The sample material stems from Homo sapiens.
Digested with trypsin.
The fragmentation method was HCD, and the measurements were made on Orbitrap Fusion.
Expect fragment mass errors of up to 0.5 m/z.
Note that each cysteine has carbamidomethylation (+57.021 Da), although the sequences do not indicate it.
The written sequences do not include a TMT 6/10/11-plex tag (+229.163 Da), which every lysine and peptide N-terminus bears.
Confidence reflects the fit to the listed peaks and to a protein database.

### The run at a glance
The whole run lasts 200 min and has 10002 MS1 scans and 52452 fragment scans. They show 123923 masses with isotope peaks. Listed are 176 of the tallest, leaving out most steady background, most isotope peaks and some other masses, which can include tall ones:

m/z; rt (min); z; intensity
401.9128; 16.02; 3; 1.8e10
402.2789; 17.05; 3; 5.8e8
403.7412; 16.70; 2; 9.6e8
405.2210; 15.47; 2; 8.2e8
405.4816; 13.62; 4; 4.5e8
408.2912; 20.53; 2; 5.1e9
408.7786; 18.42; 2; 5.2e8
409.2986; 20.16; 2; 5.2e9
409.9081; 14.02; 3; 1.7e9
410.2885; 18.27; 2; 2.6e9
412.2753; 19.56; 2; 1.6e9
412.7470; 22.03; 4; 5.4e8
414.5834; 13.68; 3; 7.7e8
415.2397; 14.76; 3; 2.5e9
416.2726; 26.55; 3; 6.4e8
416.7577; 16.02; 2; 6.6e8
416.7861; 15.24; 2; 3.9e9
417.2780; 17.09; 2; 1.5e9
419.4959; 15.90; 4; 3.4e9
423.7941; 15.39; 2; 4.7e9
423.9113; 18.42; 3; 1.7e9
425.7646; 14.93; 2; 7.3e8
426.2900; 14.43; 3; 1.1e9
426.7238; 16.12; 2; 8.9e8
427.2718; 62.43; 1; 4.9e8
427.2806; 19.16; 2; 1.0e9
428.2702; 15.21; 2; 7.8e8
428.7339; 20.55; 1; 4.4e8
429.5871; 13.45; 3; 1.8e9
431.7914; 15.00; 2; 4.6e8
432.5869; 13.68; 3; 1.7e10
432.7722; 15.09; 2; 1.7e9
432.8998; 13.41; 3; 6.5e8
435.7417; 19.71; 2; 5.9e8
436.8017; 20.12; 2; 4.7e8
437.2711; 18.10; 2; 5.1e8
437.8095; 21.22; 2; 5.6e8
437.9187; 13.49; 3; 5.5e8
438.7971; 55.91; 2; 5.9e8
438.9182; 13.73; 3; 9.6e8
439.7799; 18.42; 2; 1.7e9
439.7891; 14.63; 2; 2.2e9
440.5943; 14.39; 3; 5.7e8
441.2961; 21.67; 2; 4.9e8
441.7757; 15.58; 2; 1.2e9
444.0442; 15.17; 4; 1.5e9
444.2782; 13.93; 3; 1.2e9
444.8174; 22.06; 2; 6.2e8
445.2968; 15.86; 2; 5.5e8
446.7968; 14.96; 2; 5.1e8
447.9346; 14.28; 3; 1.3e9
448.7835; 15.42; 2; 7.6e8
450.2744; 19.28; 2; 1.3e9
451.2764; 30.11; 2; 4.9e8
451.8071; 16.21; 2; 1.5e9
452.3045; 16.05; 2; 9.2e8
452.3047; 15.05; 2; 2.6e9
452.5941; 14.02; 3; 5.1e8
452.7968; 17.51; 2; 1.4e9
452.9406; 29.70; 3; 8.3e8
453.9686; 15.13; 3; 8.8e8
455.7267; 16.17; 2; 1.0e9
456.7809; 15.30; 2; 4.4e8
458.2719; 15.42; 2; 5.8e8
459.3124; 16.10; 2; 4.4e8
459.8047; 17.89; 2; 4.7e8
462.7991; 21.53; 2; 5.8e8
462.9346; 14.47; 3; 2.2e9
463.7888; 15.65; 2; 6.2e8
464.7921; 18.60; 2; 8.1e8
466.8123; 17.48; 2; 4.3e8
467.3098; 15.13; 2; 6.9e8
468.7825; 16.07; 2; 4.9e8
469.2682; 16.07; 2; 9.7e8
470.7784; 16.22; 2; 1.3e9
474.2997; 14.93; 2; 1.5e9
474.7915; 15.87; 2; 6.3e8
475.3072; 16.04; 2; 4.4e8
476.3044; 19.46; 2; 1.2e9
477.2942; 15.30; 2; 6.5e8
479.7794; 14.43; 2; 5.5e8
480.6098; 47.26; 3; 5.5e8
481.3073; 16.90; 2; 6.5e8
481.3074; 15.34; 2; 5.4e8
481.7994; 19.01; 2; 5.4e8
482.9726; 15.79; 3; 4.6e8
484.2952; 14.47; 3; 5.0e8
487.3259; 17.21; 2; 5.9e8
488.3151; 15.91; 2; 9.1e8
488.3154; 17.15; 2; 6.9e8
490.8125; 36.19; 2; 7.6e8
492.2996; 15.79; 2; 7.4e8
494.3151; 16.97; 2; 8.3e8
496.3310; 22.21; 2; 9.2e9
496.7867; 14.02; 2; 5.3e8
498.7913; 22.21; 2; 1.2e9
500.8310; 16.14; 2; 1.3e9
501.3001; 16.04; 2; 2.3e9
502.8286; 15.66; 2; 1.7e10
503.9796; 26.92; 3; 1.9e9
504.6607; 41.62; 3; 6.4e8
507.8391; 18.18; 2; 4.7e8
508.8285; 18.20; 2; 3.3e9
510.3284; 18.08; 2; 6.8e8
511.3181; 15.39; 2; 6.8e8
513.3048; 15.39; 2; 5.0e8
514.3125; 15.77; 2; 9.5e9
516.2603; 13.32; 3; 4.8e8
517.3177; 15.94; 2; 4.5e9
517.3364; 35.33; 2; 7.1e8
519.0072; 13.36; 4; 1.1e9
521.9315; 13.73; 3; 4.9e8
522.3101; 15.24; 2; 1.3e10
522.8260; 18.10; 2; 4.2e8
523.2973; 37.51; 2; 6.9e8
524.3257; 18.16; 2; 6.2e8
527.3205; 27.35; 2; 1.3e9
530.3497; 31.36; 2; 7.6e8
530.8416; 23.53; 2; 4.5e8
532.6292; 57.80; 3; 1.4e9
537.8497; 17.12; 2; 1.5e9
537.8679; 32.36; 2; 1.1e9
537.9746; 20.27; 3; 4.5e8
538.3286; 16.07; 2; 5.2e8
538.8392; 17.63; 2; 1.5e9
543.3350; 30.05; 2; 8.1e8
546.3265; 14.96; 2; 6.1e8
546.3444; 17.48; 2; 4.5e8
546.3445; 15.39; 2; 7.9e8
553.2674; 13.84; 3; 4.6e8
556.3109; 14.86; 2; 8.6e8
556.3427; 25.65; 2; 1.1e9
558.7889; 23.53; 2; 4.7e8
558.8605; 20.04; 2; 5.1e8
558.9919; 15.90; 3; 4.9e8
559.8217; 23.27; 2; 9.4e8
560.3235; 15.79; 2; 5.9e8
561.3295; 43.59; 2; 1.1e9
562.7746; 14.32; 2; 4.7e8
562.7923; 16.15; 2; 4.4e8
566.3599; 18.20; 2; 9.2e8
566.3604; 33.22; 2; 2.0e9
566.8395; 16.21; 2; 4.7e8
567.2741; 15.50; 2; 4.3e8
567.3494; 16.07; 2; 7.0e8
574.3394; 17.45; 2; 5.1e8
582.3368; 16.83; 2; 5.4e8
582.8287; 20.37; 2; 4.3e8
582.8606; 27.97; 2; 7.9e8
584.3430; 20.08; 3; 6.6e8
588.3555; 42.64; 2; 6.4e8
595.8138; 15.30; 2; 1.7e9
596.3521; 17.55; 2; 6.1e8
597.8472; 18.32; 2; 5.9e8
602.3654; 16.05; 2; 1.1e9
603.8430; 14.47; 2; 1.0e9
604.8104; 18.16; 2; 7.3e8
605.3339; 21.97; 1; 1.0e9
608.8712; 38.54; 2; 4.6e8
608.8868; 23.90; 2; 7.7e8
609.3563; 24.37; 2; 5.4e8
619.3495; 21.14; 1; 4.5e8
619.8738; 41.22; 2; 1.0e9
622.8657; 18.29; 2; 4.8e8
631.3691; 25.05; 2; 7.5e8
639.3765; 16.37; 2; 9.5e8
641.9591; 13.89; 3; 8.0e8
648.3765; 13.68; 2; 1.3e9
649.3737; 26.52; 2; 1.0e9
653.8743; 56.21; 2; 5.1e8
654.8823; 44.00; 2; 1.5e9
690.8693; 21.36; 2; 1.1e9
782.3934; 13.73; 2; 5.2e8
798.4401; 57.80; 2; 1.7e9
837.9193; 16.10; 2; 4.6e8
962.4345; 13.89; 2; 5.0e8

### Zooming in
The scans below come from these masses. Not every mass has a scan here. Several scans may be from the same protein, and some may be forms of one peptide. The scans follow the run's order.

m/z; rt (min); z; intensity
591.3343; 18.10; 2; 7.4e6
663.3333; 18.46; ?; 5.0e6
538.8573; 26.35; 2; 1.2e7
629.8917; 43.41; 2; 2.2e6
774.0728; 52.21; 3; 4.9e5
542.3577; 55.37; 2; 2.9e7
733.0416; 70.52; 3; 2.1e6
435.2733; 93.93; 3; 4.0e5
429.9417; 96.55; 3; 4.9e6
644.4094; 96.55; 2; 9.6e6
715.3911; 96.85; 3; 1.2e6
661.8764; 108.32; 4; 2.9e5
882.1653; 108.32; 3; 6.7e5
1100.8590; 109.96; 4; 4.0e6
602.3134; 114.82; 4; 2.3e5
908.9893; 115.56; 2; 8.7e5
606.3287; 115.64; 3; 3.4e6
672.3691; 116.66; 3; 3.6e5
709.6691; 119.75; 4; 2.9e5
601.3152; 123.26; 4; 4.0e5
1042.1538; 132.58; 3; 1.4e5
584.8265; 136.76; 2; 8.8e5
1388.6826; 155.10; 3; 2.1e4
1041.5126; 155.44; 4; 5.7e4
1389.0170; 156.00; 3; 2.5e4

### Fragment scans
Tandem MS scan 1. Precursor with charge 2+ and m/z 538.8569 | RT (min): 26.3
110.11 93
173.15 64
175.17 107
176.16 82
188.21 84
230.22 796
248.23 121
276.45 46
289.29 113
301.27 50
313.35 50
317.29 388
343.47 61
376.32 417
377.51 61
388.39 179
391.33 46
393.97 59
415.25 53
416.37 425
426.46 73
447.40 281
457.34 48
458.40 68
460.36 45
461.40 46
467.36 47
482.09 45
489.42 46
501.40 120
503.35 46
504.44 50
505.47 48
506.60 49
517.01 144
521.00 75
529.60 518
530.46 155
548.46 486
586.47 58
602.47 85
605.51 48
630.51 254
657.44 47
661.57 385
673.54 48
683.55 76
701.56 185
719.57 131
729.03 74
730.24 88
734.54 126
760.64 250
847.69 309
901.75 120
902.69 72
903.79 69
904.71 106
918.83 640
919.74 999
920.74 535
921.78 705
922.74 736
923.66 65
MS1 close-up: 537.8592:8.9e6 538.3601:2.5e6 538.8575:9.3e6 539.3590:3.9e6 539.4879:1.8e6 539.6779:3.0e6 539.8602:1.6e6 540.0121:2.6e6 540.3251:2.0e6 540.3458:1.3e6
Best hit: no confident match

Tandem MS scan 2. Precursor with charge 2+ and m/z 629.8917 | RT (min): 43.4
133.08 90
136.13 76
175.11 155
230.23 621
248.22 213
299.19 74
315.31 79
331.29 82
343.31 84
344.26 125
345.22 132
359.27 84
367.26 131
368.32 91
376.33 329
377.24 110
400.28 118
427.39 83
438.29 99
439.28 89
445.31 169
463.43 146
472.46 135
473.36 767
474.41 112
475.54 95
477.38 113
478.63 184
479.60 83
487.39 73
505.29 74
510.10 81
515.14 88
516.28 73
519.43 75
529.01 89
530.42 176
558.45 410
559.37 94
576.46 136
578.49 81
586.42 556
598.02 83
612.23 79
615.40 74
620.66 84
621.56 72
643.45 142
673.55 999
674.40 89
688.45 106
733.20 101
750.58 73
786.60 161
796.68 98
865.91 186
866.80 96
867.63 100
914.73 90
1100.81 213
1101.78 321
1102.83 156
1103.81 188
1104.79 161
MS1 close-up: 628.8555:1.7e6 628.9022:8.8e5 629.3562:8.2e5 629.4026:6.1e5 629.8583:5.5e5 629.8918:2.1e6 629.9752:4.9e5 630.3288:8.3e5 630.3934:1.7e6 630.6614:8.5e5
Best hit: TEVNLPK (70%); another sequence or form (30%)
Assigned peaks: b1 = 331.29, y1-NH3 = 359.27, y1 = 376.33, y1 iso1 = 377.24, y5++ = 400.28, y2 = 473.36, y2 iso1 = 474.41, b3 = 559.37, y3 = 586.42, b4 = 673.55, b4 iso1 = 674.40, b5 = 786.60

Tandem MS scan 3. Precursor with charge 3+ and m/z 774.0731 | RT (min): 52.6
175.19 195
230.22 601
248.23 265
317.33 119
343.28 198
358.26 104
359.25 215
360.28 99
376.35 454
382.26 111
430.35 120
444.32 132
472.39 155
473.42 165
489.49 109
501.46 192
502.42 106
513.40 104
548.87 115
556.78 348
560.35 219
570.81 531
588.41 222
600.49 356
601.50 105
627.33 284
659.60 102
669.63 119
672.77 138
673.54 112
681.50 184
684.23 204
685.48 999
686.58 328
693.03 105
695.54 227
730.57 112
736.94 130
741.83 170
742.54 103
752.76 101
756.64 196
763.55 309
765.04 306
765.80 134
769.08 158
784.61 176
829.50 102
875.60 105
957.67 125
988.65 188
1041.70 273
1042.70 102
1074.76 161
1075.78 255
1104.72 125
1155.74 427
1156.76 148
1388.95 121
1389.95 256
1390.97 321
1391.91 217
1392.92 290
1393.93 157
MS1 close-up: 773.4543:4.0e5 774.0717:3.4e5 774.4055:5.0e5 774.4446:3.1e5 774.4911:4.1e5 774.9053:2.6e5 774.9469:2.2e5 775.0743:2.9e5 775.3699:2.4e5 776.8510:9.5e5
Best hit: SIAVYYDNPHM(+15.99)VPPDK (99%)
From: Testis-expressed protein 264 (TEX264, Q9Y6I9)
Assigned peaks: b1 = 317.33, y4++ = 343.28, y1 = 376.35, b2 = 430.35, a3 or y2-H2O = 473.42, b3 = 501.46, y3 = 588.41, b4 = 600.49, b4 iso1 = 601.50, y4 = 685.48, y4 iso1 = 686.58, b10++ = 695.54, b5 = 763.55, b11++ = 769.08, y5 = 784.61, b7 = 1041.70, b7 iso1 = 1042.70, b8 = 1155.74, b8 iso1 = 1156.76

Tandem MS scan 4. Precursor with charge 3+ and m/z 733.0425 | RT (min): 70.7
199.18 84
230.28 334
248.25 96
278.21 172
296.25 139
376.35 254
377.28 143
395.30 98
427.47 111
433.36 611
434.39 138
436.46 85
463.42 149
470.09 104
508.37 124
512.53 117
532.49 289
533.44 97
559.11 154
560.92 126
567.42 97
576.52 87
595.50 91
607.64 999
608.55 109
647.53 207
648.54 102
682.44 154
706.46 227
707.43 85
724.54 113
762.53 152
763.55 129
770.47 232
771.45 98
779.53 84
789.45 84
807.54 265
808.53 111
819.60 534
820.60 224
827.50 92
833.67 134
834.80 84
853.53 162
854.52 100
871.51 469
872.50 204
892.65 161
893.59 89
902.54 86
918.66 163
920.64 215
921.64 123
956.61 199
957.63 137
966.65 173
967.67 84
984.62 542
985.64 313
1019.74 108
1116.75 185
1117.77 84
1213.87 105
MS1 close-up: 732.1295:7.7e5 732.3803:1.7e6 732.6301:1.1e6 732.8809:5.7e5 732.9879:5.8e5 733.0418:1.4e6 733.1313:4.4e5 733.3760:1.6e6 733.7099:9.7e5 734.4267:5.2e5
Best hit: DYM(+15.99)DTLPPTVGDDVGK (99%)
From: Cleavage and polyadenylation specificity factor subunit 6 (CPSF6, Q16630)
Assigned peaks: y1 = 376.35, y2 = 433.36, y2 iso1 = 434.39, b2 = 508.37, y3 = 532.49, y3 iso1 = 533.44, y9++ = 559.11, y10++ = 607.64, y4 = 647.53, y4 iso1 = 648.54, y5 = 762.53, b4 = 770.47, b4 iso1 = 771.45, y6 = 819.60, y6 iso1 = 820.60, b13++ = 833.67, b5-H2O = 853.53, b5-H2O iso1 = 854.52, b5 = 871.51, b5 iso1 = 872.50, b15-H2O++ = 902.54, y7 = 918.66, a6 = 956.61, b6 = 984.62, b6 iso1 = 985.64, y8 = 1019.74, y9 = 1116.75, y9 iso1 = 1117.77, y10 = 1213.87

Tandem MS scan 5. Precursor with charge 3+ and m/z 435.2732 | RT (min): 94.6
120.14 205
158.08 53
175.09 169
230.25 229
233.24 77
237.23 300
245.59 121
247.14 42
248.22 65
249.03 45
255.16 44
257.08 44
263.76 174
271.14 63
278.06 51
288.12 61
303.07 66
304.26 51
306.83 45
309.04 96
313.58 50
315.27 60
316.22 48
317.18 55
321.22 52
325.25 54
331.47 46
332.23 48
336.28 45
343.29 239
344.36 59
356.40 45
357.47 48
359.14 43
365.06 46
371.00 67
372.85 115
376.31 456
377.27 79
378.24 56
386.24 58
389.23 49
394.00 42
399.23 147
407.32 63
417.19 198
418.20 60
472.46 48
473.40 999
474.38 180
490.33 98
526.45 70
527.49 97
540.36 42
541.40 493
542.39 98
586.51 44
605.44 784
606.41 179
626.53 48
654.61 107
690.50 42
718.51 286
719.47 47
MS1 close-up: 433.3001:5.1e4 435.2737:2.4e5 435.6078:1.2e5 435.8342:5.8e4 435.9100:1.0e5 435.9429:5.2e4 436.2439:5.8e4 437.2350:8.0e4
Best hit: LM(+15.99)DLLPK (90%); IM(+15.99)DLLPK (10%)
The I/L forms fit the peaks equally well.
From: Cleavage and polyadenylation specificity factor subunit 6 (CPSF6, Q16630) (or a close relative)
Assigned peaks, taking the likeliest candidate: y2++ = 237.23, a1 = 315.27, b1 = 343.29, y1 = 376.31, y1 iso1 = 377.27, y2 = 473.40, y2 iso1 = 474.38, b2 = 490.33, y3 = 586.51, b3 = 605.44, b3 iso1 = 606.41, b4 = 718.51, b4 iso1 = 719.47

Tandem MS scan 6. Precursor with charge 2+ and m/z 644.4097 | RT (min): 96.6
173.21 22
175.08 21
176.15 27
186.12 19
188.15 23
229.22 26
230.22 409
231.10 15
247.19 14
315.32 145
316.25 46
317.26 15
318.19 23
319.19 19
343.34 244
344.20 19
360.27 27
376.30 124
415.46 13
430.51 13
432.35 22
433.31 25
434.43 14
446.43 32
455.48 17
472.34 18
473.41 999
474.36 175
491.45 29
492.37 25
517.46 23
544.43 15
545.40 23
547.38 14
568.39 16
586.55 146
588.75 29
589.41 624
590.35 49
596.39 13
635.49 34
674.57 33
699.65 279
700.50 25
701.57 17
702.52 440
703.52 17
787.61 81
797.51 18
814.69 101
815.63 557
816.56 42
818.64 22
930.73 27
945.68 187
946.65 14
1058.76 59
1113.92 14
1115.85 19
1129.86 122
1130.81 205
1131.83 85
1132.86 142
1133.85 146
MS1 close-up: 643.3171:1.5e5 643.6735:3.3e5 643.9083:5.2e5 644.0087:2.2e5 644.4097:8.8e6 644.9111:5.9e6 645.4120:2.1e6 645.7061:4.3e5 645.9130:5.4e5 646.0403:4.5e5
Against scan 5, this peptide measures about 15.99 Da lighter. Recurring here: that scan's b1, y1, y2 and y3. Shifted by that mass: that scan's b2 to 474.36, b3 to 589.41, b4 to 702.52.
Best hit: LMDLLPK (90%); IMDLLPK (10%)
The I/L forms fit the peaks equally well.
From: Cleavage and polyadenylation specificity factor subunit 6 (CPSF6, Q16630) (or a close relative)
Assigned peaks, taking the likeliest candidate: a1 = 315.32, b1 = 343.34, y1 = 376.30, a2 = 446.43, y2 = 473.41, b2 = 474.36, y3 = 586.55, b3 = 589.41, b3 iso1 = 590.35, prec-H2O++ = 635.49, a4 = 674.57, y4 = 699.65, y4 iso1 = 700.50, b4 = 702.52, b4 iso1 = 703.52, a5 = 787.61, y5 = 814.69, b5 = 815.63, b5 iso1 = 816.56, y6 = 945.68, y6 iso1 = 946.65

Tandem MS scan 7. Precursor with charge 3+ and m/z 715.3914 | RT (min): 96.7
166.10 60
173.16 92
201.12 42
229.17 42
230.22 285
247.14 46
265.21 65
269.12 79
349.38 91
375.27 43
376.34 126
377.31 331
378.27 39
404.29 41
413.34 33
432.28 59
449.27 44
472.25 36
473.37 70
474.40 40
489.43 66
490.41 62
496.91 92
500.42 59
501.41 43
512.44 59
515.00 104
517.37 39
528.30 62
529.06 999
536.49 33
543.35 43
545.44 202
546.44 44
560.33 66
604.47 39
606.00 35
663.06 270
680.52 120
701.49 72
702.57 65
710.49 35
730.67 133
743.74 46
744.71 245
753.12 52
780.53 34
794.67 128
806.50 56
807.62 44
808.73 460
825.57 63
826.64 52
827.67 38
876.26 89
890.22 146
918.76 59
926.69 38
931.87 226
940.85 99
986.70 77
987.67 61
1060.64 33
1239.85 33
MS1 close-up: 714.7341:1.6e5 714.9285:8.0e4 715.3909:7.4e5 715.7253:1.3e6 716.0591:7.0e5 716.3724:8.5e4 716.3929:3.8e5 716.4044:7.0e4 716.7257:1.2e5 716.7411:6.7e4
Best hit: FPAPGKPGNYQYTVF (99%)
From: Translocation protein SEC63 homolog (SEC63, Q9UGP8)
Assigned peaks: y1 = 166.10, y2 = 265.21, a1 = 349.38, b1 = 377.31, b1 iso1 = 378.27, a3 = 517.37, b6++ or y4 = 529.06, b3 = 545.44, b3 iso1 = 546.44, b8++ = 606.00, b9++ = 663.06, b10++ = 744.71, b11++ = 808.73, b12++ = 890.22, b13++ = 940.85

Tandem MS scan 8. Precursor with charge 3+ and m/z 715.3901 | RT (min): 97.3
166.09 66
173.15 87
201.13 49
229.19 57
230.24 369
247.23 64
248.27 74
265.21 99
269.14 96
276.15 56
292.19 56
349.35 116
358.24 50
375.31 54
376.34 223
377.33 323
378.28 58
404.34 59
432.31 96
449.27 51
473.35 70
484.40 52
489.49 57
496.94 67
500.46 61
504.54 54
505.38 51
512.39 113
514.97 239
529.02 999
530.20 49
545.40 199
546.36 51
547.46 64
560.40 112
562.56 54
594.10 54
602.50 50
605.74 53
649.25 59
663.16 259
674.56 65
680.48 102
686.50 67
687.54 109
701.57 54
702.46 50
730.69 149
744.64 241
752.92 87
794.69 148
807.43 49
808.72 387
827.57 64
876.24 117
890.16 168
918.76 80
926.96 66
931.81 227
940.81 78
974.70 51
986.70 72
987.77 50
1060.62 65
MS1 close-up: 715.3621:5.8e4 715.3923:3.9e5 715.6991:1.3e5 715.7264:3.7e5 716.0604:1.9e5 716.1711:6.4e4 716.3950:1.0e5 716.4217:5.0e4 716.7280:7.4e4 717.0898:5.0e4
The same precursor as scan 7. The peaks in common include scan 7's b3, b9++, b10++, b11++, b12++, b13++, y1 and y2.
Best hit: FPAPGKPGNYQYTVF (99%)
From: Translocation protein SEC63 homolog (SEC63, Q9UGP8)
Assigned peaks: y1 = 166.09, y2-H2O = 247.23, y2 = 265.21, a1 = 349.35, b1 = 377.33, b1 iso1 = 378.28, b6++ or y4 = 529.02, b3 = 545.40, b3 iso1 = 546.36, b9++ = 663.16, b10++ = 744.64, b11++ = 808.72, b12++ = 890.16, b13-H2O++ = 931.81, b13++ = 940.81

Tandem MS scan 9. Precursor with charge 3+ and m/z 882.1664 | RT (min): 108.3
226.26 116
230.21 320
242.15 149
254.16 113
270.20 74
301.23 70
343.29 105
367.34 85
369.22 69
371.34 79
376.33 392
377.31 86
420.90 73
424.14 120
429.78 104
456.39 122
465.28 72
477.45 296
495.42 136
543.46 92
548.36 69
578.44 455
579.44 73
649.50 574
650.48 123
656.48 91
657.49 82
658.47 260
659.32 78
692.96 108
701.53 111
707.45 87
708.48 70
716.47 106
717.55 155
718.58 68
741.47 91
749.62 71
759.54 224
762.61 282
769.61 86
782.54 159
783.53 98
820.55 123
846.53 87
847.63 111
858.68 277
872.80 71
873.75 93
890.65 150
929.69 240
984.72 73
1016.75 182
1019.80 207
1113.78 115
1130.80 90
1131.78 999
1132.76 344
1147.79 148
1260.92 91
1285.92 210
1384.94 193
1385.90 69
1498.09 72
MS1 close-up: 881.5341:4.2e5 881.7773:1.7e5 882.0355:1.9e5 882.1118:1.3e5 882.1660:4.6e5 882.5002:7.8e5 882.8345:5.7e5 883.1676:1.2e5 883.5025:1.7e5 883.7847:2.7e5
Best hit: LLSDTVASDPGVLQEQLATTK (99%)
From: Microtubule-actin cross-linking factor 1, isoforms 1/2/3/4/5 (MACF1, Q9UPN3)
Assigned peaks: b1 = 343.29, y1 = 376.33, y1 iso1 = 377.31, b2 = 456.39, y2 = 477.45, b3 = 543.46, y3 = 578.44, y3 iso1 = 579.44, y4 = 649.50, y4 iso1 = 650.48, b4 = 658.47, b4 iso1 = 659.32, b12++ = 692.96, b5-H2O = 741.47, b13++ = 749.62, b5 = 759.54, y5 = 762.61, b6 = 858.68, y6-H2O = 872.80, y6 = 890.65, b7 = 929.69, b8 = 1016.75, y7 = 1019.80, b9-H2O = 1113.78, y8-NH3 = 1130.80, b9 = 1131.78, b9 iso1 = 1132.76, y8 = 1147.79, y9 = 1260.92, b11 = 1285.92, b12 = 1384.94, b12 iso1 = 1385.90, b13 = 1498.09

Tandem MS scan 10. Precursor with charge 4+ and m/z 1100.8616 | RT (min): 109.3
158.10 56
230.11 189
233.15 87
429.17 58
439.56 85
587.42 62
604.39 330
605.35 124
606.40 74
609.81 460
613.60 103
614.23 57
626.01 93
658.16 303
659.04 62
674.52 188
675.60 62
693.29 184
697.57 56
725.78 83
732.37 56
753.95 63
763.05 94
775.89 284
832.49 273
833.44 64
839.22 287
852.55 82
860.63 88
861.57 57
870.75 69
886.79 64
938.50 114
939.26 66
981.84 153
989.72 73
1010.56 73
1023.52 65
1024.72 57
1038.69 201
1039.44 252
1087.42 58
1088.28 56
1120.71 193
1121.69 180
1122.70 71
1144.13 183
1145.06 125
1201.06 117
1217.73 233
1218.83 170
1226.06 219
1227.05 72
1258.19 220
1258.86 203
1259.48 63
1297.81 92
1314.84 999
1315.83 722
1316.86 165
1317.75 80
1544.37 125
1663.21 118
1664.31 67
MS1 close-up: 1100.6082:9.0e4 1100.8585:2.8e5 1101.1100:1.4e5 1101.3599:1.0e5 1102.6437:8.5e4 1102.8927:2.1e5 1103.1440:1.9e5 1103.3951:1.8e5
Best hit: unidentified

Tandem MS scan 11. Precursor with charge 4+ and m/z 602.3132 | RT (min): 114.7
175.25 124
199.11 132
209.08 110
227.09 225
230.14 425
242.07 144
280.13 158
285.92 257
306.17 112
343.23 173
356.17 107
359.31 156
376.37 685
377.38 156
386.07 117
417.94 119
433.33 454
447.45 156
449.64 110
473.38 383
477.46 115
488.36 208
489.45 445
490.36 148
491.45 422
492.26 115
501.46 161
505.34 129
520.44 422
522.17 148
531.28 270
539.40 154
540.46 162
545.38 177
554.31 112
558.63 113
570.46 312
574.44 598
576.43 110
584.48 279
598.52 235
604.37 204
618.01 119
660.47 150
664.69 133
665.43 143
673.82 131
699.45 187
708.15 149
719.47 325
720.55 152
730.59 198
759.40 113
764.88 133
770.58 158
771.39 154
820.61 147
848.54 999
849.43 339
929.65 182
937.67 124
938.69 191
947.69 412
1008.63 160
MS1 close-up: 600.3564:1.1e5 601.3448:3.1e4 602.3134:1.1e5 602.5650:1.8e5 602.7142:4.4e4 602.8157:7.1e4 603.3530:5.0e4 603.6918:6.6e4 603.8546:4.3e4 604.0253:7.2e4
Best hit: FNIDEVLQEW(+3.99)EAEHGK (85%); another sequence or form (15%)
From: REST corepressor 1 (RCOR1, Q9UKL0)
Assigned peaks: y3++ = 285.92, y1-NH3 = 359.31, y1 = 376.37, y2 = 433.33, b2-H2O = 473.38, b2 = 491.45, b2 iso1 = 492.26, y11+++ = 520.44, y7++ = 545.38, y3 = 570.46, a3 = 576.43, b3 = 604.37, y9++ = 673.82, y4 = 699.45, b4 = 719.47, b4 iso1 = 720.55, y10++ = 730.59, y5 = 770.58, b5 = 848.54, b5 iso1 = 849.43, b6 = 947.69

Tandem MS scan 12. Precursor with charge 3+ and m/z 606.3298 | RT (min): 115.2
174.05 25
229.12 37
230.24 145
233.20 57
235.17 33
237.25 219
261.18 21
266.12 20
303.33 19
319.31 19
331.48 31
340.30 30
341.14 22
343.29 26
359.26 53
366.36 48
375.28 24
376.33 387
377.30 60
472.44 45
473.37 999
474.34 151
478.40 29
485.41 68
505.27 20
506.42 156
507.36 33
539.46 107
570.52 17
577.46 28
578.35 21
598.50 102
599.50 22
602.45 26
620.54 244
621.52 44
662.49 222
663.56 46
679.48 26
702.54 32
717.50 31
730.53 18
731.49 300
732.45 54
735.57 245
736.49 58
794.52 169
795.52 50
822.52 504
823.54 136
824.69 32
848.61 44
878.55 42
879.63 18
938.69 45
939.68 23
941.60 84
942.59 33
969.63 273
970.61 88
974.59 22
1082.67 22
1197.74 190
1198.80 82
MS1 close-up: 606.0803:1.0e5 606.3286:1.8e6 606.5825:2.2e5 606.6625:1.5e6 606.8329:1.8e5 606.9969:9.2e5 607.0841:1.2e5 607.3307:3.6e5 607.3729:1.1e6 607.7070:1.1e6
Best hit: EFVGCFIDFPK (99%)
From: Enoyl-CoA delta isomerase 2 (ECI2, O75521)
Assigned peaks: y2++ = 237.25, b1 = 359.26, y1 = 376.33, y1 iso1 = 377.30, y2 = 473.37, y2 iso1 = 474.34, a2 = 478.40, b6++ = 485.41, b2 = 506.42, b2 iso1 = 507.36, a3 = 577.46, y3 = 620.54, y3 iso1 = 621.52, b4 = 662.49, b4 iso1 = 663.56, y4-H2O = 717.50, y4 = 735.57, y4 iso1 = 736.49, a5 = 794.52, b5 = 822.52, b5 iso1 = 823.54, y5 = 848.61, a6 = 941.60, b6 = 969.63, b6 iso1 = 970.61, b7 = 1082.67, b8 = 1197.74, b8 iso1 = 1198.80

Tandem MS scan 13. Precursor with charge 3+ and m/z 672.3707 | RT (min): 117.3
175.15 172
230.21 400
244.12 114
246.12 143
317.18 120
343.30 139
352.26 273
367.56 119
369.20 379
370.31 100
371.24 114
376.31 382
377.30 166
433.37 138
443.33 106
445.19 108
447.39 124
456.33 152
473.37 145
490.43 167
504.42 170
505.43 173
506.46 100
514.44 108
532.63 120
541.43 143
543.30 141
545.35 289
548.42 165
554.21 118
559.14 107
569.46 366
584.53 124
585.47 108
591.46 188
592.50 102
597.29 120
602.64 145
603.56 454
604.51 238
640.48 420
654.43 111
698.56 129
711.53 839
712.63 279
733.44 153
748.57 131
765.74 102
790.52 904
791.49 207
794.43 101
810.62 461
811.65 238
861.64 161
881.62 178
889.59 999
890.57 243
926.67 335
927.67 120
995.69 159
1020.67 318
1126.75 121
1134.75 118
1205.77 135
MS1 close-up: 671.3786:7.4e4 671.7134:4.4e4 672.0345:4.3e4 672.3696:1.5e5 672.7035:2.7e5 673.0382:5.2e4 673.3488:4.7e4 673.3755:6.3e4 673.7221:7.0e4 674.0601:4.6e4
Best hit: FLNEGVMNAVAASLPPR (99%)
From: FAST kinase domain-containing protein 5, mitochondrial (FASTKD5, Q7L8L6)
Assigned peaks: y1 = 175.15, y3-NH3 = 352.26, y3 = 369.20, y3 iso1 = 370.31, b2 = 490.43, y5 = 569.46, b9++ = 603.56, y6 = 640.48, y7 = 711.53, y7 iso1 = 712.63, b4 = 733.44, b5 = 790.52, b5 iso1 = 791.49, y8 = 810.62, y8 iso1 = 811.65, a6 = 861.64, y9 = 881.62, b6 = 889.59, b6 iso1 = 890.57, y10 = 995.69, b7 = 1020.67, y11 = 1126.75, b8 = 1134.75, b9 = 1205.77

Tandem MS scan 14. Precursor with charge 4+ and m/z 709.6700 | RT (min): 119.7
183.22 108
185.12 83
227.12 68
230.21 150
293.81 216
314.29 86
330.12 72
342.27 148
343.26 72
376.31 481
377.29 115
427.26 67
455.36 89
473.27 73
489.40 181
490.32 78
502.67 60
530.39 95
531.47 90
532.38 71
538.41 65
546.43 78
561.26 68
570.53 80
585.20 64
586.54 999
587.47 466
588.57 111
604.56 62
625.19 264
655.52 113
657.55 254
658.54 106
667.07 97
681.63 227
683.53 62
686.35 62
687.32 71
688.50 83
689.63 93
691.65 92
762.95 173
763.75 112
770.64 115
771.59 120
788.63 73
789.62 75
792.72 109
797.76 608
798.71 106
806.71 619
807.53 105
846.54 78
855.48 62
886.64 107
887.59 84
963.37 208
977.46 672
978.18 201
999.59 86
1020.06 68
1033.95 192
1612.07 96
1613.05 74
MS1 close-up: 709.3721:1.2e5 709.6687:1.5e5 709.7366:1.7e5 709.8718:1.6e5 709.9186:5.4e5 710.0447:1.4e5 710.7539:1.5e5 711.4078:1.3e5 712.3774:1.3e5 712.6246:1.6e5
Best hit: NPERPSPIQLYSPPFILAPIK (99%)
From: Mediator of RNA polymerase II transcription subunit 13-like (MED13L, Q71F56)
Assigned peaks: y3++ = 293.81, y1 = 376.31, y1 iso1 = 377.29, y2 = 489.40, y2 iso1 = 490.32, b3 = 570.53, y3 = 586.54, y3 iso1 = 587.47, b9++ = 625.19, y4 = 657.55, y4 iso1 = 658.54, b10++ = 681.63, b11++ = 762.95, y5 = 770.64, b12-H2O++ = 797.76, b12++ = 806.71, b15++ = 977.46, b16++ = 1033.95, b12 = 1612.07, b12 iso1 = 1613.05

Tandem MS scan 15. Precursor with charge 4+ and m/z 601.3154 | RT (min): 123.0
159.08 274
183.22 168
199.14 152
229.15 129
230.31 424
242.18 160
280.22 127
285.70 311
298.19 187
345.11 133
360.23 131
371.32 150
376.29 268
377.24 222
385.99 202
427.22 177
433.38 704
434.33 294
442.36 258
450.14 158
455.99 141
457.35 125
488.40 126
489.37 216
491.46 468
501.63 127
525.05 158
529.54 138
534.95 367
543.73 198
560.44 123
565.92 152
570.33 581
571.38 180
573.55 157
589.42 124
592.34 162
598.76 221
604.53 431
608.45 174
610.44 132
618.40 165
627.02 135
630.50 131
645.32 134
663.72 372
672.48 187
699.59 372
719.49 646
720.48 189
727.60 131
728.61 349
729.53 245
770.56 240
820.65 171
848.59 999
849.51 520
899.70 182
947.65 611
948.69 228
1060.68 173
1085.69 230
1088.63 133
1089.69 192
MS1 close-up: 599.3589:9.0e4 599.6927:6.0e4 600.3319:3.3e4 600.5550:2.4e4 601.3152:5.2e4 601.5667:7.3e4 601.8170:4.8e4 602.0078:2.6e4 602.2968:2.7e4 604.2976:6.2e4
Relative to scan 11, this peptide measures about 3.99 Da lighter. Recurring here: scan 11's b4, b5, b6, y1, y2, y3, y4 and y5. Shifted by that mass, divided by the ion's charge: that scan's y10++ to 728.61.
Best hit: FNIDEVLQEWEAEHGK (99%)
From: REST corepressor 1 (RCOR1, Q9UKL0)
Assigned peaks: Imm-W = 159.08, y1 = 376.29, y5++ = 385.99, y2 = 433.38, b2 = 491.46, y3 = 570.33, y3 iso1 = 571.38, b3 = 604.53, y4 = 699.59, b4 = 719.49, b4 iso1 = 720.48, y10++ = 728.61, y5 = 770.56, b5 = 848.59, b5 iso1 = 849.51, y6 = 899.70, b6 = 947.65, b6 iso1 = 948.69, b7 = 1060.68, y7 = 1085.69

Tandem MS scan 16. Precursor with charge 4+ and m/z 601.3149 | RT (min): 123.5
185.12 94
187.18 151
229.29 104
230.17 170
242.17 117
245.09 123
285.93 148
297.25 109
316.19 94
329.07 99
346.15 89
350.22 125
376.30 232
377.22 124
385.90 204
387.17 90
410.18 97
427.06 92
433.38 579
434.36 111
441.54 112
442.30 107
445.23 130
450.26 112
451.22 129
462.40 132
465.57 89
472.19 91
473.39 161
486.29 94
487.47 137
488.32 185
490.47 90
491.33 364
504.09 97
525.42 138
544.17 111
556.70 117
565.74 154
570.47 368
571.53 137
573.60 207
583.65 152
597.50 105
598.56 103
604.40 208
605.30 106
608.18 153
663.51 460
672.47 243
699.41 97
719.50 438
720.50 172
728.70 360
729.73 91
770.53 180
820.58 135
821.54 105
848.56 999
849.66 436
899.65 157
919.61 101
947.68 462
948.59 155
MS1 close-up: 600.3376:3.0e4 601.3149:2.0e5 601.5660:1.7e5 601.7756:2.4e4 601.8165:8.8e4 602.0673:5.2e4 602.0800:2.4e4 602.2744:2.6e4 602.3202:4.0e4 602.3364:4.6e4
Same precursor as scan 15. Recurring here: scan 15's b6, y1, y2, y3, y4, y5, y6 and y10++.
Best hit: FNIDEVLQEWEAEHGK (99%)
From: REST corepressor 1 (RCOR1, Q9UKL0)
Assigned peaks: y3++ = 285.93, y1 = 376.30, y2 = 433.38, y2 iso1 = 434.36, b2-H2O = 473.39, b2 = 491.33, y3 = 570.47, y3 iso1 = 571.53, b3 = 604.40, b3 iso1 = 605.30, y8++ = 608.18, y4 = 699.41, b4 = 719.50, b4 iso1 = 720.50, y10++ = 728.70, y5 = 770.53, b5 = 848.56, b5 iso1 = 849.66, y6 = 899.65, a6 = 919.61, b6 = 947.68, b6 iso1 = 948.59

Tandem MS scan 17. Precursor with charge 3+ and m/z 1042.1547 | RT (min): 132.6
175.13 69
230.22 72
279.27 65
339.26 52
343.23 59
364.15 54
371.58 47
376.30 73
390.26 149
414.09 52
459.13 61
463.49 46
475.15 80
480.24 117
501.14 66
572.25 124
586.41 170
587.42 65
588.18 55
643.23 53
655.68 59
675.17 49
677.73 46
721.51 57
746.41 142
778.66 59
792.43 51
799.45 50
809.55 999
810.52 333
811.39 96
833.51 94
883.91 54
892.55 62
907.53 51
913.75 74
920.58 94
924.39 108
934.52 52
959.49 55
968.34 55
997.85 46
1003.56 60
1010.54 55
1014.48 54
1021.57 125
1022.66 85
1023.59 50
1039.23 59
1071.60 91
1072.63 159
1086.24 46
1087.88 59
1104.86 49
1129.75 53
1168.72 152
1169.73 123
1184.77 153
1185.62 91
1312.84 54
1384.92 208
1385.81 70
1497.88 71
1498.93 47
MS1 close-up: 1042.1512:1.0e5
Best hit: CPVCSSTFTDLEANQLFDPMTGTFR at M+1 (98%)
From: General transcription factor IIE subunit 1 (GTF2E1, P29083)
Assigned peaks: y1 = 175.13, b1 = 390.26, y4 = 480.24, b3 = 586.41, b3 iso1 = 587.42, b4 = 746.41, y7-NH3 = 792.43, y7 = 809.55, y7 iso1 = 810.52, b5 = 833.51, a6 = 892.55, y8-NH3 = 907.53, b6 = 920.58, y8 = 924.39, b7-H2O = 1003.56, b7 = 1021.57, b7 iso1 = 1022.66, y9 = 1071.60, b8 = 1168.72, b8 iso1 = 1169.73, y10 = 1184.77, y10 iso1 = 1185.62, y11 = 1312.84, b10 = 1384.92, b10 iso1 = 1385.81

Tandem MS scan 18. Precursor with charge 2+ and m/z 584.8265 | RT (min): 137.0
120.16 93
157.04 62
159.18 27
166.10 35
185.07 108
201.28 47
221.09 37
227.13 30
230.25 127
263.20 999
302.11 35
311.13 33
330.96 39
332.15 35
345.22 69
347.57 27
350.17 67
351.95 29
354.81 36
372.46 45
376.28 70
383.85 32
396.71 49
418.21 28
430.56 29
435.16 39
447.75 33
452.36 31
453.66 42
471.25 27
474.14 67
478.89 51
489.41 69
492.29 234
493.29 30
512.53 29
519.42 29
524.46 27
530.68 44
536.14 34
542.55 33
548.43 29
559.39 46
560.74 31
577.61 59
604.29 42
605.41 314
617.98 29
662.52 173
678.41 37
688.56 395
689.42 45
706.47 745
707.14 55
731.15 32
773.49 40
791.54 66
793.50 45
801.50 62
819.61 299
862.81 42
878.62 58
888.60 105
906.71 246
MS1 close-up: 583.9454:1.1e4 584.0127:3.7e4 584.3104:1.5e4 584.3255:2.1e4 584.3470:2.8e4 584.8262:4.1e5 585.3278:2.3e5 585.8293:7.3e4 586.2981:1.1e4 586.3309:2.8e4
Best hit: DFLTISPF (99%)
From: Mediator of RNA polymerase II transcription subunit 13-like (MED13L, Q71F56)
Assigned peaks: Imm-F = 120.16, y1 = 166.10, y2 = 263.20, b1 = 345.22, y3 = 350.17, b2 = 492.29, b2 iso1 = 493.29, b3 = 605.41, a4 = 678.41, b4 = 706.47, a5 = 791.54, b5-H2O = 801.50, b5 = 819.61, a6 = 878.62, b6-H2O = 888.60, b6 = 906.71

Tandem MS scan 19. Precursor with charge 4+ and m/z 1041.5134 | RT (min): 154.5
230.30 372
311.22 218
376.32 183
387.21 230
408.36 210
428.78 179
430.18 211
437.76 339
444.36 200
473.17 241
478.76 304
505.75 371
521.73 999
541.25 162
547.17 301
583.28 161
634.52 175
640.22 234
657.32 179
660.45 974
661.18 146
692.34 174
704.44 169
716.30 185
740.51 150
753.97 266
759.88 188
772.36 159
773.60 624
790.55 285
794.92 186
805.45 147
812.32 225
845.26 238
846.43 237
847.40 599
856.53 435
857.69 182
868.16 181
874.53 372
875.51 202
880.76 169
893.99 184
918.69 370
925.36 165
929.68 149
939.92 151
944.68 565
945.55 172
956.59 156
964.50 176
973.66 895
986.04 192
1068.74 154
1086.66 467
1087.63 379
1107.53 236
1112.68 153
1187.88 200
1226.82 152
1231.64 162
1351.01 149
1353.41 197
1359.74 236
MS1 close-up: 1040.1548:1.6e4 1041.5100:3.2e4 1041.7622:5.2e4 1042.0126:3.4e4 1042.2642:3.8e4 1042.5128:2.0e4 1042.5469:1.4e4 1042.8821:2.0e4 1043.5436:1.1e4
Best hit: DDSIITVLTGN(+0.98)GDYYSSGNDLTNFTDIPPGGVEEK (70%); DDSIITVLTGNGDYYSSGNDLTNFTDIPPGGVEEK at M+1 (5%); DDSIITVLTGNGDYYSSGN(+0.98)DLTNFTDIPPGGVEEK (5%); DDSIITVLTGNGDYYSSGNDLTN(+0.98)FTDIPPGGVEEK (5%)
The 1 Da shift has two readings: isotope or deamidation.
From: Enoyl-CoA delta isomerase 2 (ECI2, O75521)
Assigned peaks, taking the likeliest candidate: y1 = 376.32, y8++ = 521.73, b3 = 547.17, y3 = 634.52, b4 = 660.45, b5 = 773.60, y5 = 790.55, y6 = 847.40, b6-H2O = 856.53, b6-H2O iso1 = 857.69, b6 = 874.53, b6 iso1 = 875.51, y7 = 944.68, y7 iso1 = 945.55, b7 = 973.66, b8-H2O = 1068.74, b8 = 1086.66, b8 iso1 = 1087.63, b9 = 1187.88, b11 = 1359.74

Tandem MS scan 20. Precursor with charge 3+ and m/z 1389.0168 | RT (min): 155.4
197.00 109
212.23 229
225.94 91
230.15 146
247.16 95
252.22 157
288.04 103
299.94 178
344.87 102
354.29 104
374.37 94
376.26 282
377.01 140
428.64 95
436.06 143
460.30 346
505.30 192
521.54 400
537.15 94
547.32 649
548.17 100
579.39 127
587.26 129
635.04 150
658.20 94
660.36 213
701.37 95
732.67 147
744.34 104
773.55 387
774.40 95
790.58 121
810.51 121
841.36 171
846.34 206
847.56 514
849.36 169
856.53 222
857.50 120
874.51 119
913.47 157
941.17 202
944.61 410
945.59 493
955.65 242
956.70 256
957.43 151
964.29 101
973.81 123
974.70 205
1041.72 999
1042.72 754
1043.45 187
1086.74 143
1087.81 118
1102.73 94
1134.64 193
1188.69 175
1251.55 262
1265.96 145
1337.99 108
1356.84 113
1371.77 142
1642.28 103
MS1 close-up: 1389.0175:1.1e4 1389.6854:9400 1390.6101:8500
Best hit: DDSIITVLTGN(+0.98)GDYYSSGNDLTNFTDIPPGGVEEK at M+2 (55%); DDSIITVLTGNGDYYSSGNDLTN(+0.98)FTDIPPGGVEEK at M+2 (15%); DDSIITVLTGNGDYYSSGN(+0.98)DLTNFTDIPPGGVEEK at M+2 (10%); DDSIITVLTGNGDYYSSGNDLTNFTDIPPGGVEEK at M+3 (5%)
The 1 Da shift has two readings: isotope or deamidation.
From: Enoyl-CoA delta isomerase 2 (ECI2, O75521)
Assigned peaks, taking the likeliest candidate: y1 = 376.26, b2 = 460.30, y2 = 505.30, y8++ = 521.54, b3 = 547.32, b3 iso1 = 548.17, b4 = 660.36, b5 = 773.55, b5 iso1 = 774.40, y5 = 790.58, y6 = 847.56, b6-H2O = 856.53, b6-H2O iso1 = 857.50, b6 = 874.51, y7 = 944.61, a7 = 945.59, b7-H2O = 955.65, y8 = 1041.72, y8 iso1 = 1042.72, b8 = 1086.74, b8 iso1 = 1087.81

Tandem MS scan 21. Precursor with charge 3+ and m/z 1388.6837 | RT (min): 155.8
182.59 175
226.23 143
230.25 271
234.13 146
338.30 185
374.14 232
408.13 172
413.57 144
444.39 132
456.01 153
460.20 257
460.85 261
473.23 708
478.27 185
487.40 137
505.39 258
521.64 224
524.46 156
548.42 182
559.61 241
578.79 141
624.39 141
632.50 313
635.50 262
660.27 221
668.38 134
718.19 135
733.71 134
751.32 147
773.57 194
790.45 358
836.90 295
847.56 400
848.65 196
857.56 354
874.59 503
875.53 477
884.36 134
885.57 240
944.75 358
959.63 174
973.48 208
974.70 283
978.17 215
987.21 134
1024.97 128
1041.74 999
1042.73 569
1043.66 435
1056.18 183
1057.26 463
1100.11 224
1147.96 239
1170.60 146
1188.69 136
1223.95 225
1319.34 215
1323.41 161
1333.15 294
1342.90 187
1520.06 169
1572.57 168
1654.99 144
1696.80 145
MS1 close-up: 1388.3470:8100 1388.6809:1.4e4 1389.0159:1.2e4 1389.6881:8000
Best hit: DDSIITVLTGN(+0.98)GDYYSSGNDLTNFTDIPPGGVEEK at M+1 (45%); DDSIITVLTGNGDYYSSGNDLTNFTDIPPGGVEEK at M+2 (25%); DDSIITVLTGNGDYYSSGNDLTN(+0.98)FTDIPPGGVEEK at M+1 (10%); DDSIITVLTGNGDYYSSGN(+0.98)DLTNFTDIPPGGVEEK at M+1 (10%)
The 1 Da shift has two readings: isotope or deamidation.
From: Enoyl-CoA delta isomerase 2 (ECI2, O75521)
Assigned peaks, taking the likeliest candidate: b2 = 460.20, y7++ = 473.23, y2-H2O or b7++ = 487.40, y2 = 505.39, y8++ = 521.64, a4 = 632.50, y10++ = 635.50, b4 = 660.27, y4 = 733.71, b5 = 773.57, y5 = 790.45, y6 = 847.56, y6 iso1 = 848.65, b6 = 874.59, y7 = 944.75, b7 = 973.48, y8 = 1041.74, y8 iso1 = 1042.73

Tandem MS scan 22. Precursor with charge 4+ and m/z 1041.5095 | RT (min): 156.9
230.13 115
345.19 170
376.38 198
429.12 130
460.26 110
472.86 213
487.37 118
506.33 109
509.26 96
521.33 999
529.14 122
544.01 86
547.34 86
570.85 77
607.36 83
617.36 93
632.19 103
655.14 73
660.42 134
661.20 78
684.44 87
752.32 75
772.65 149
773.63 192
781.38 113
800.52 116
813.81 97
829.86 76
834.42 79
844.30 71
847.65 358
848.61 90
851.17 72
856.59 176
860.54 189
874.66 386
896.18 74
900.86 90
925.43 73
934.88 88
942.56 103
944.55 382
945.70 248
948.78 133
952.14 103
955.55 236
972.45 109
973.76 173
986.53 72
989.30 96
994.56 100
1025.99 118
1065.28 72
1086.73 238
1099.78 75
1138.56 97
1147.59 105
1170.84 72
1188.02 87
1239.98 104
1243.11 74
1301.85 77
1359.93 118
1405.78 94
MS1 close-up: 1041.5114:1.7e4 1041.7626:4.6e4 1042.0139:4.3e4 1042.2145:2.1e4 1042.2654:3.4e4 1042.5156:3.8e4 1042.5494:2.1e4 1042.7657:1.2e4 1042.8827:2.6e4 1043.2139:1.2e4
Best hit: DDSIITVLTGN(+0.98)GDYYSSGNDLTNFTDIPPGGVEEK (60%); DDSIITVLTGNGDYYSSGNDLTN(+0.98)FTDIPPGGVEEK (15%); DDSIITVLTGNGDYYSSGN(+0.98)DLTNFTDIPPGGVEEK (15%)
From: Enoyl-CoA delta isomerase 2 (ECI2, O75521)
Assigned peaks, taking the likeliest candidate: b1 = 345.19, y1 = 376.38, b2 = 460.26, y7++ = 472.86, y2-H2O or b7++ = 487.37, y8++ = 521.33, b3 = 547.34, b4 = 660.42, y5-H2O = 772.65, b5 = 773.63, y6 = 847.65, y6 iso1 = 848.61, b6-H2O = 856.59, b6 = 874.66, y7 = 944.55, y7 iso1 = 945.70, b7 = 973.76, b8 = 1086.73, b11 = 1359.93

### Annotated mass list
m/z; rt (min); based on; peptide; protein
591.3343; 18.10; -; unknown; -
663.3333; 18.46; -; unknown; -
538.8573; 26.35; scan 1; unknown; -
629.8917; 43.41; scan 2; TEVNLPK (uncertain); -
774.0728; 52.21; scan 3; SIAVYYDNPHM(+15.99)VPPDK; TEX264
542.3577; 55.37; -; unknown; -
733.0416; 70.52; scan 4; DYM(+15.99)DTLPPTVGDDVGK; CPSF6
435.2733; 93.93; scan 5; LM(+15.99)DLLPK; CPSF6 (or a close relative)
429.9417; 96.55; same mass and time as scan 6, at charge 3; LMDLLPK; CPSF6 (or a close relative)
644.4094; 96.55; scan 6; LMDLLPK; CPSF6 (or a close relative)
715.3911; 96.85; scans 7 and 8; FPAPGKPGNYQYTVF; SEC63
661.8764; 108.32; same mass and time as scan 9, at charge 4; LLSDTVASDPGVLQEQLATTK; MACF1
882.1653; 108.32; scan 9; LLSDTVASDPGVLQEQLATTK; MACF1
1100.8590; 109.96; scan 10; unknown; -
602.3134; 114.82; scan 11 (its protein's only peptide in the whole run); FNIDEVLQEW(+3.99)EAEHGK; RCOR1 (rests on one peptide)
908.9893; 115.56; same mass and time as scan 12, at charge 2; EFVGCFIDFPK; ECI2
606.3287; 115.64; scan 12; EFVGCFIDFPK; ECI2
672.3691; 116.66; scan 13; FLNEGVMNAVAASLPPR; FASTKD5
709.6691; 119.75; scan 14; NPERPSPIQLYSPPFILAPIK; MED13L
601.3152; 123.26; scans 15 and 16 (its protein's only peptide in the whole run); FNIDEVLQEWEAEHGK; RCOR1 (rests on one peptide)
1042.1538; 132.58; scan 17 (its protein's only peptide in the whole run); CPVCSSTFTDLEANQLFDPMTGTFR at M+1; GTF2E1 (rests on one peptide)
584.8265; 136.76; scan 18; DFLTISPF; MED13L
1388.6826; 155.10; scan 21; DDSIITVLTGN(+0.98)GDYYSSGNDLTNFTDIPPGGVEEK at M+1 (uncertain); ECI2
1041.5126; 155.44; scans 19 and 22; DDSIITVLTGN(+0.98)GDYYSSGNDLTNFTDIPPGGVEEK (uncertain); ECI2
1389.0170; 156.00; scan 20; DDSIITVLTGN(+0.98)GDYYSSGNDLTNFTDIPPGGVEEK at M+2 (uncertain); ECI2

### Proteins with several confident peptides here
- Scans 4, 5 and 6: 2 peptides of Cleavage and polyadenylation specificity factor subunit 6 (CPSF6, Q16630). These scans cover residues 51-66 and 140-146 of its 551 residues. 1 of the peptides could also come from a close relative.
- Scans 12, 19, 20, 21 and 22: 2 peptides of Enoyl-CoA delta isomerase 2 (ECI2, O75521). These scans cover residues 182-216 and 226-236 of its 394 residues.
- Scans 14 and 18: 2 peptides of Mediator of RNA polymerase II transcription subunit 13-like (MED13L, Q71F56). These scans cover residues 1392-1399 and 1786-1806 of its 2210 residues.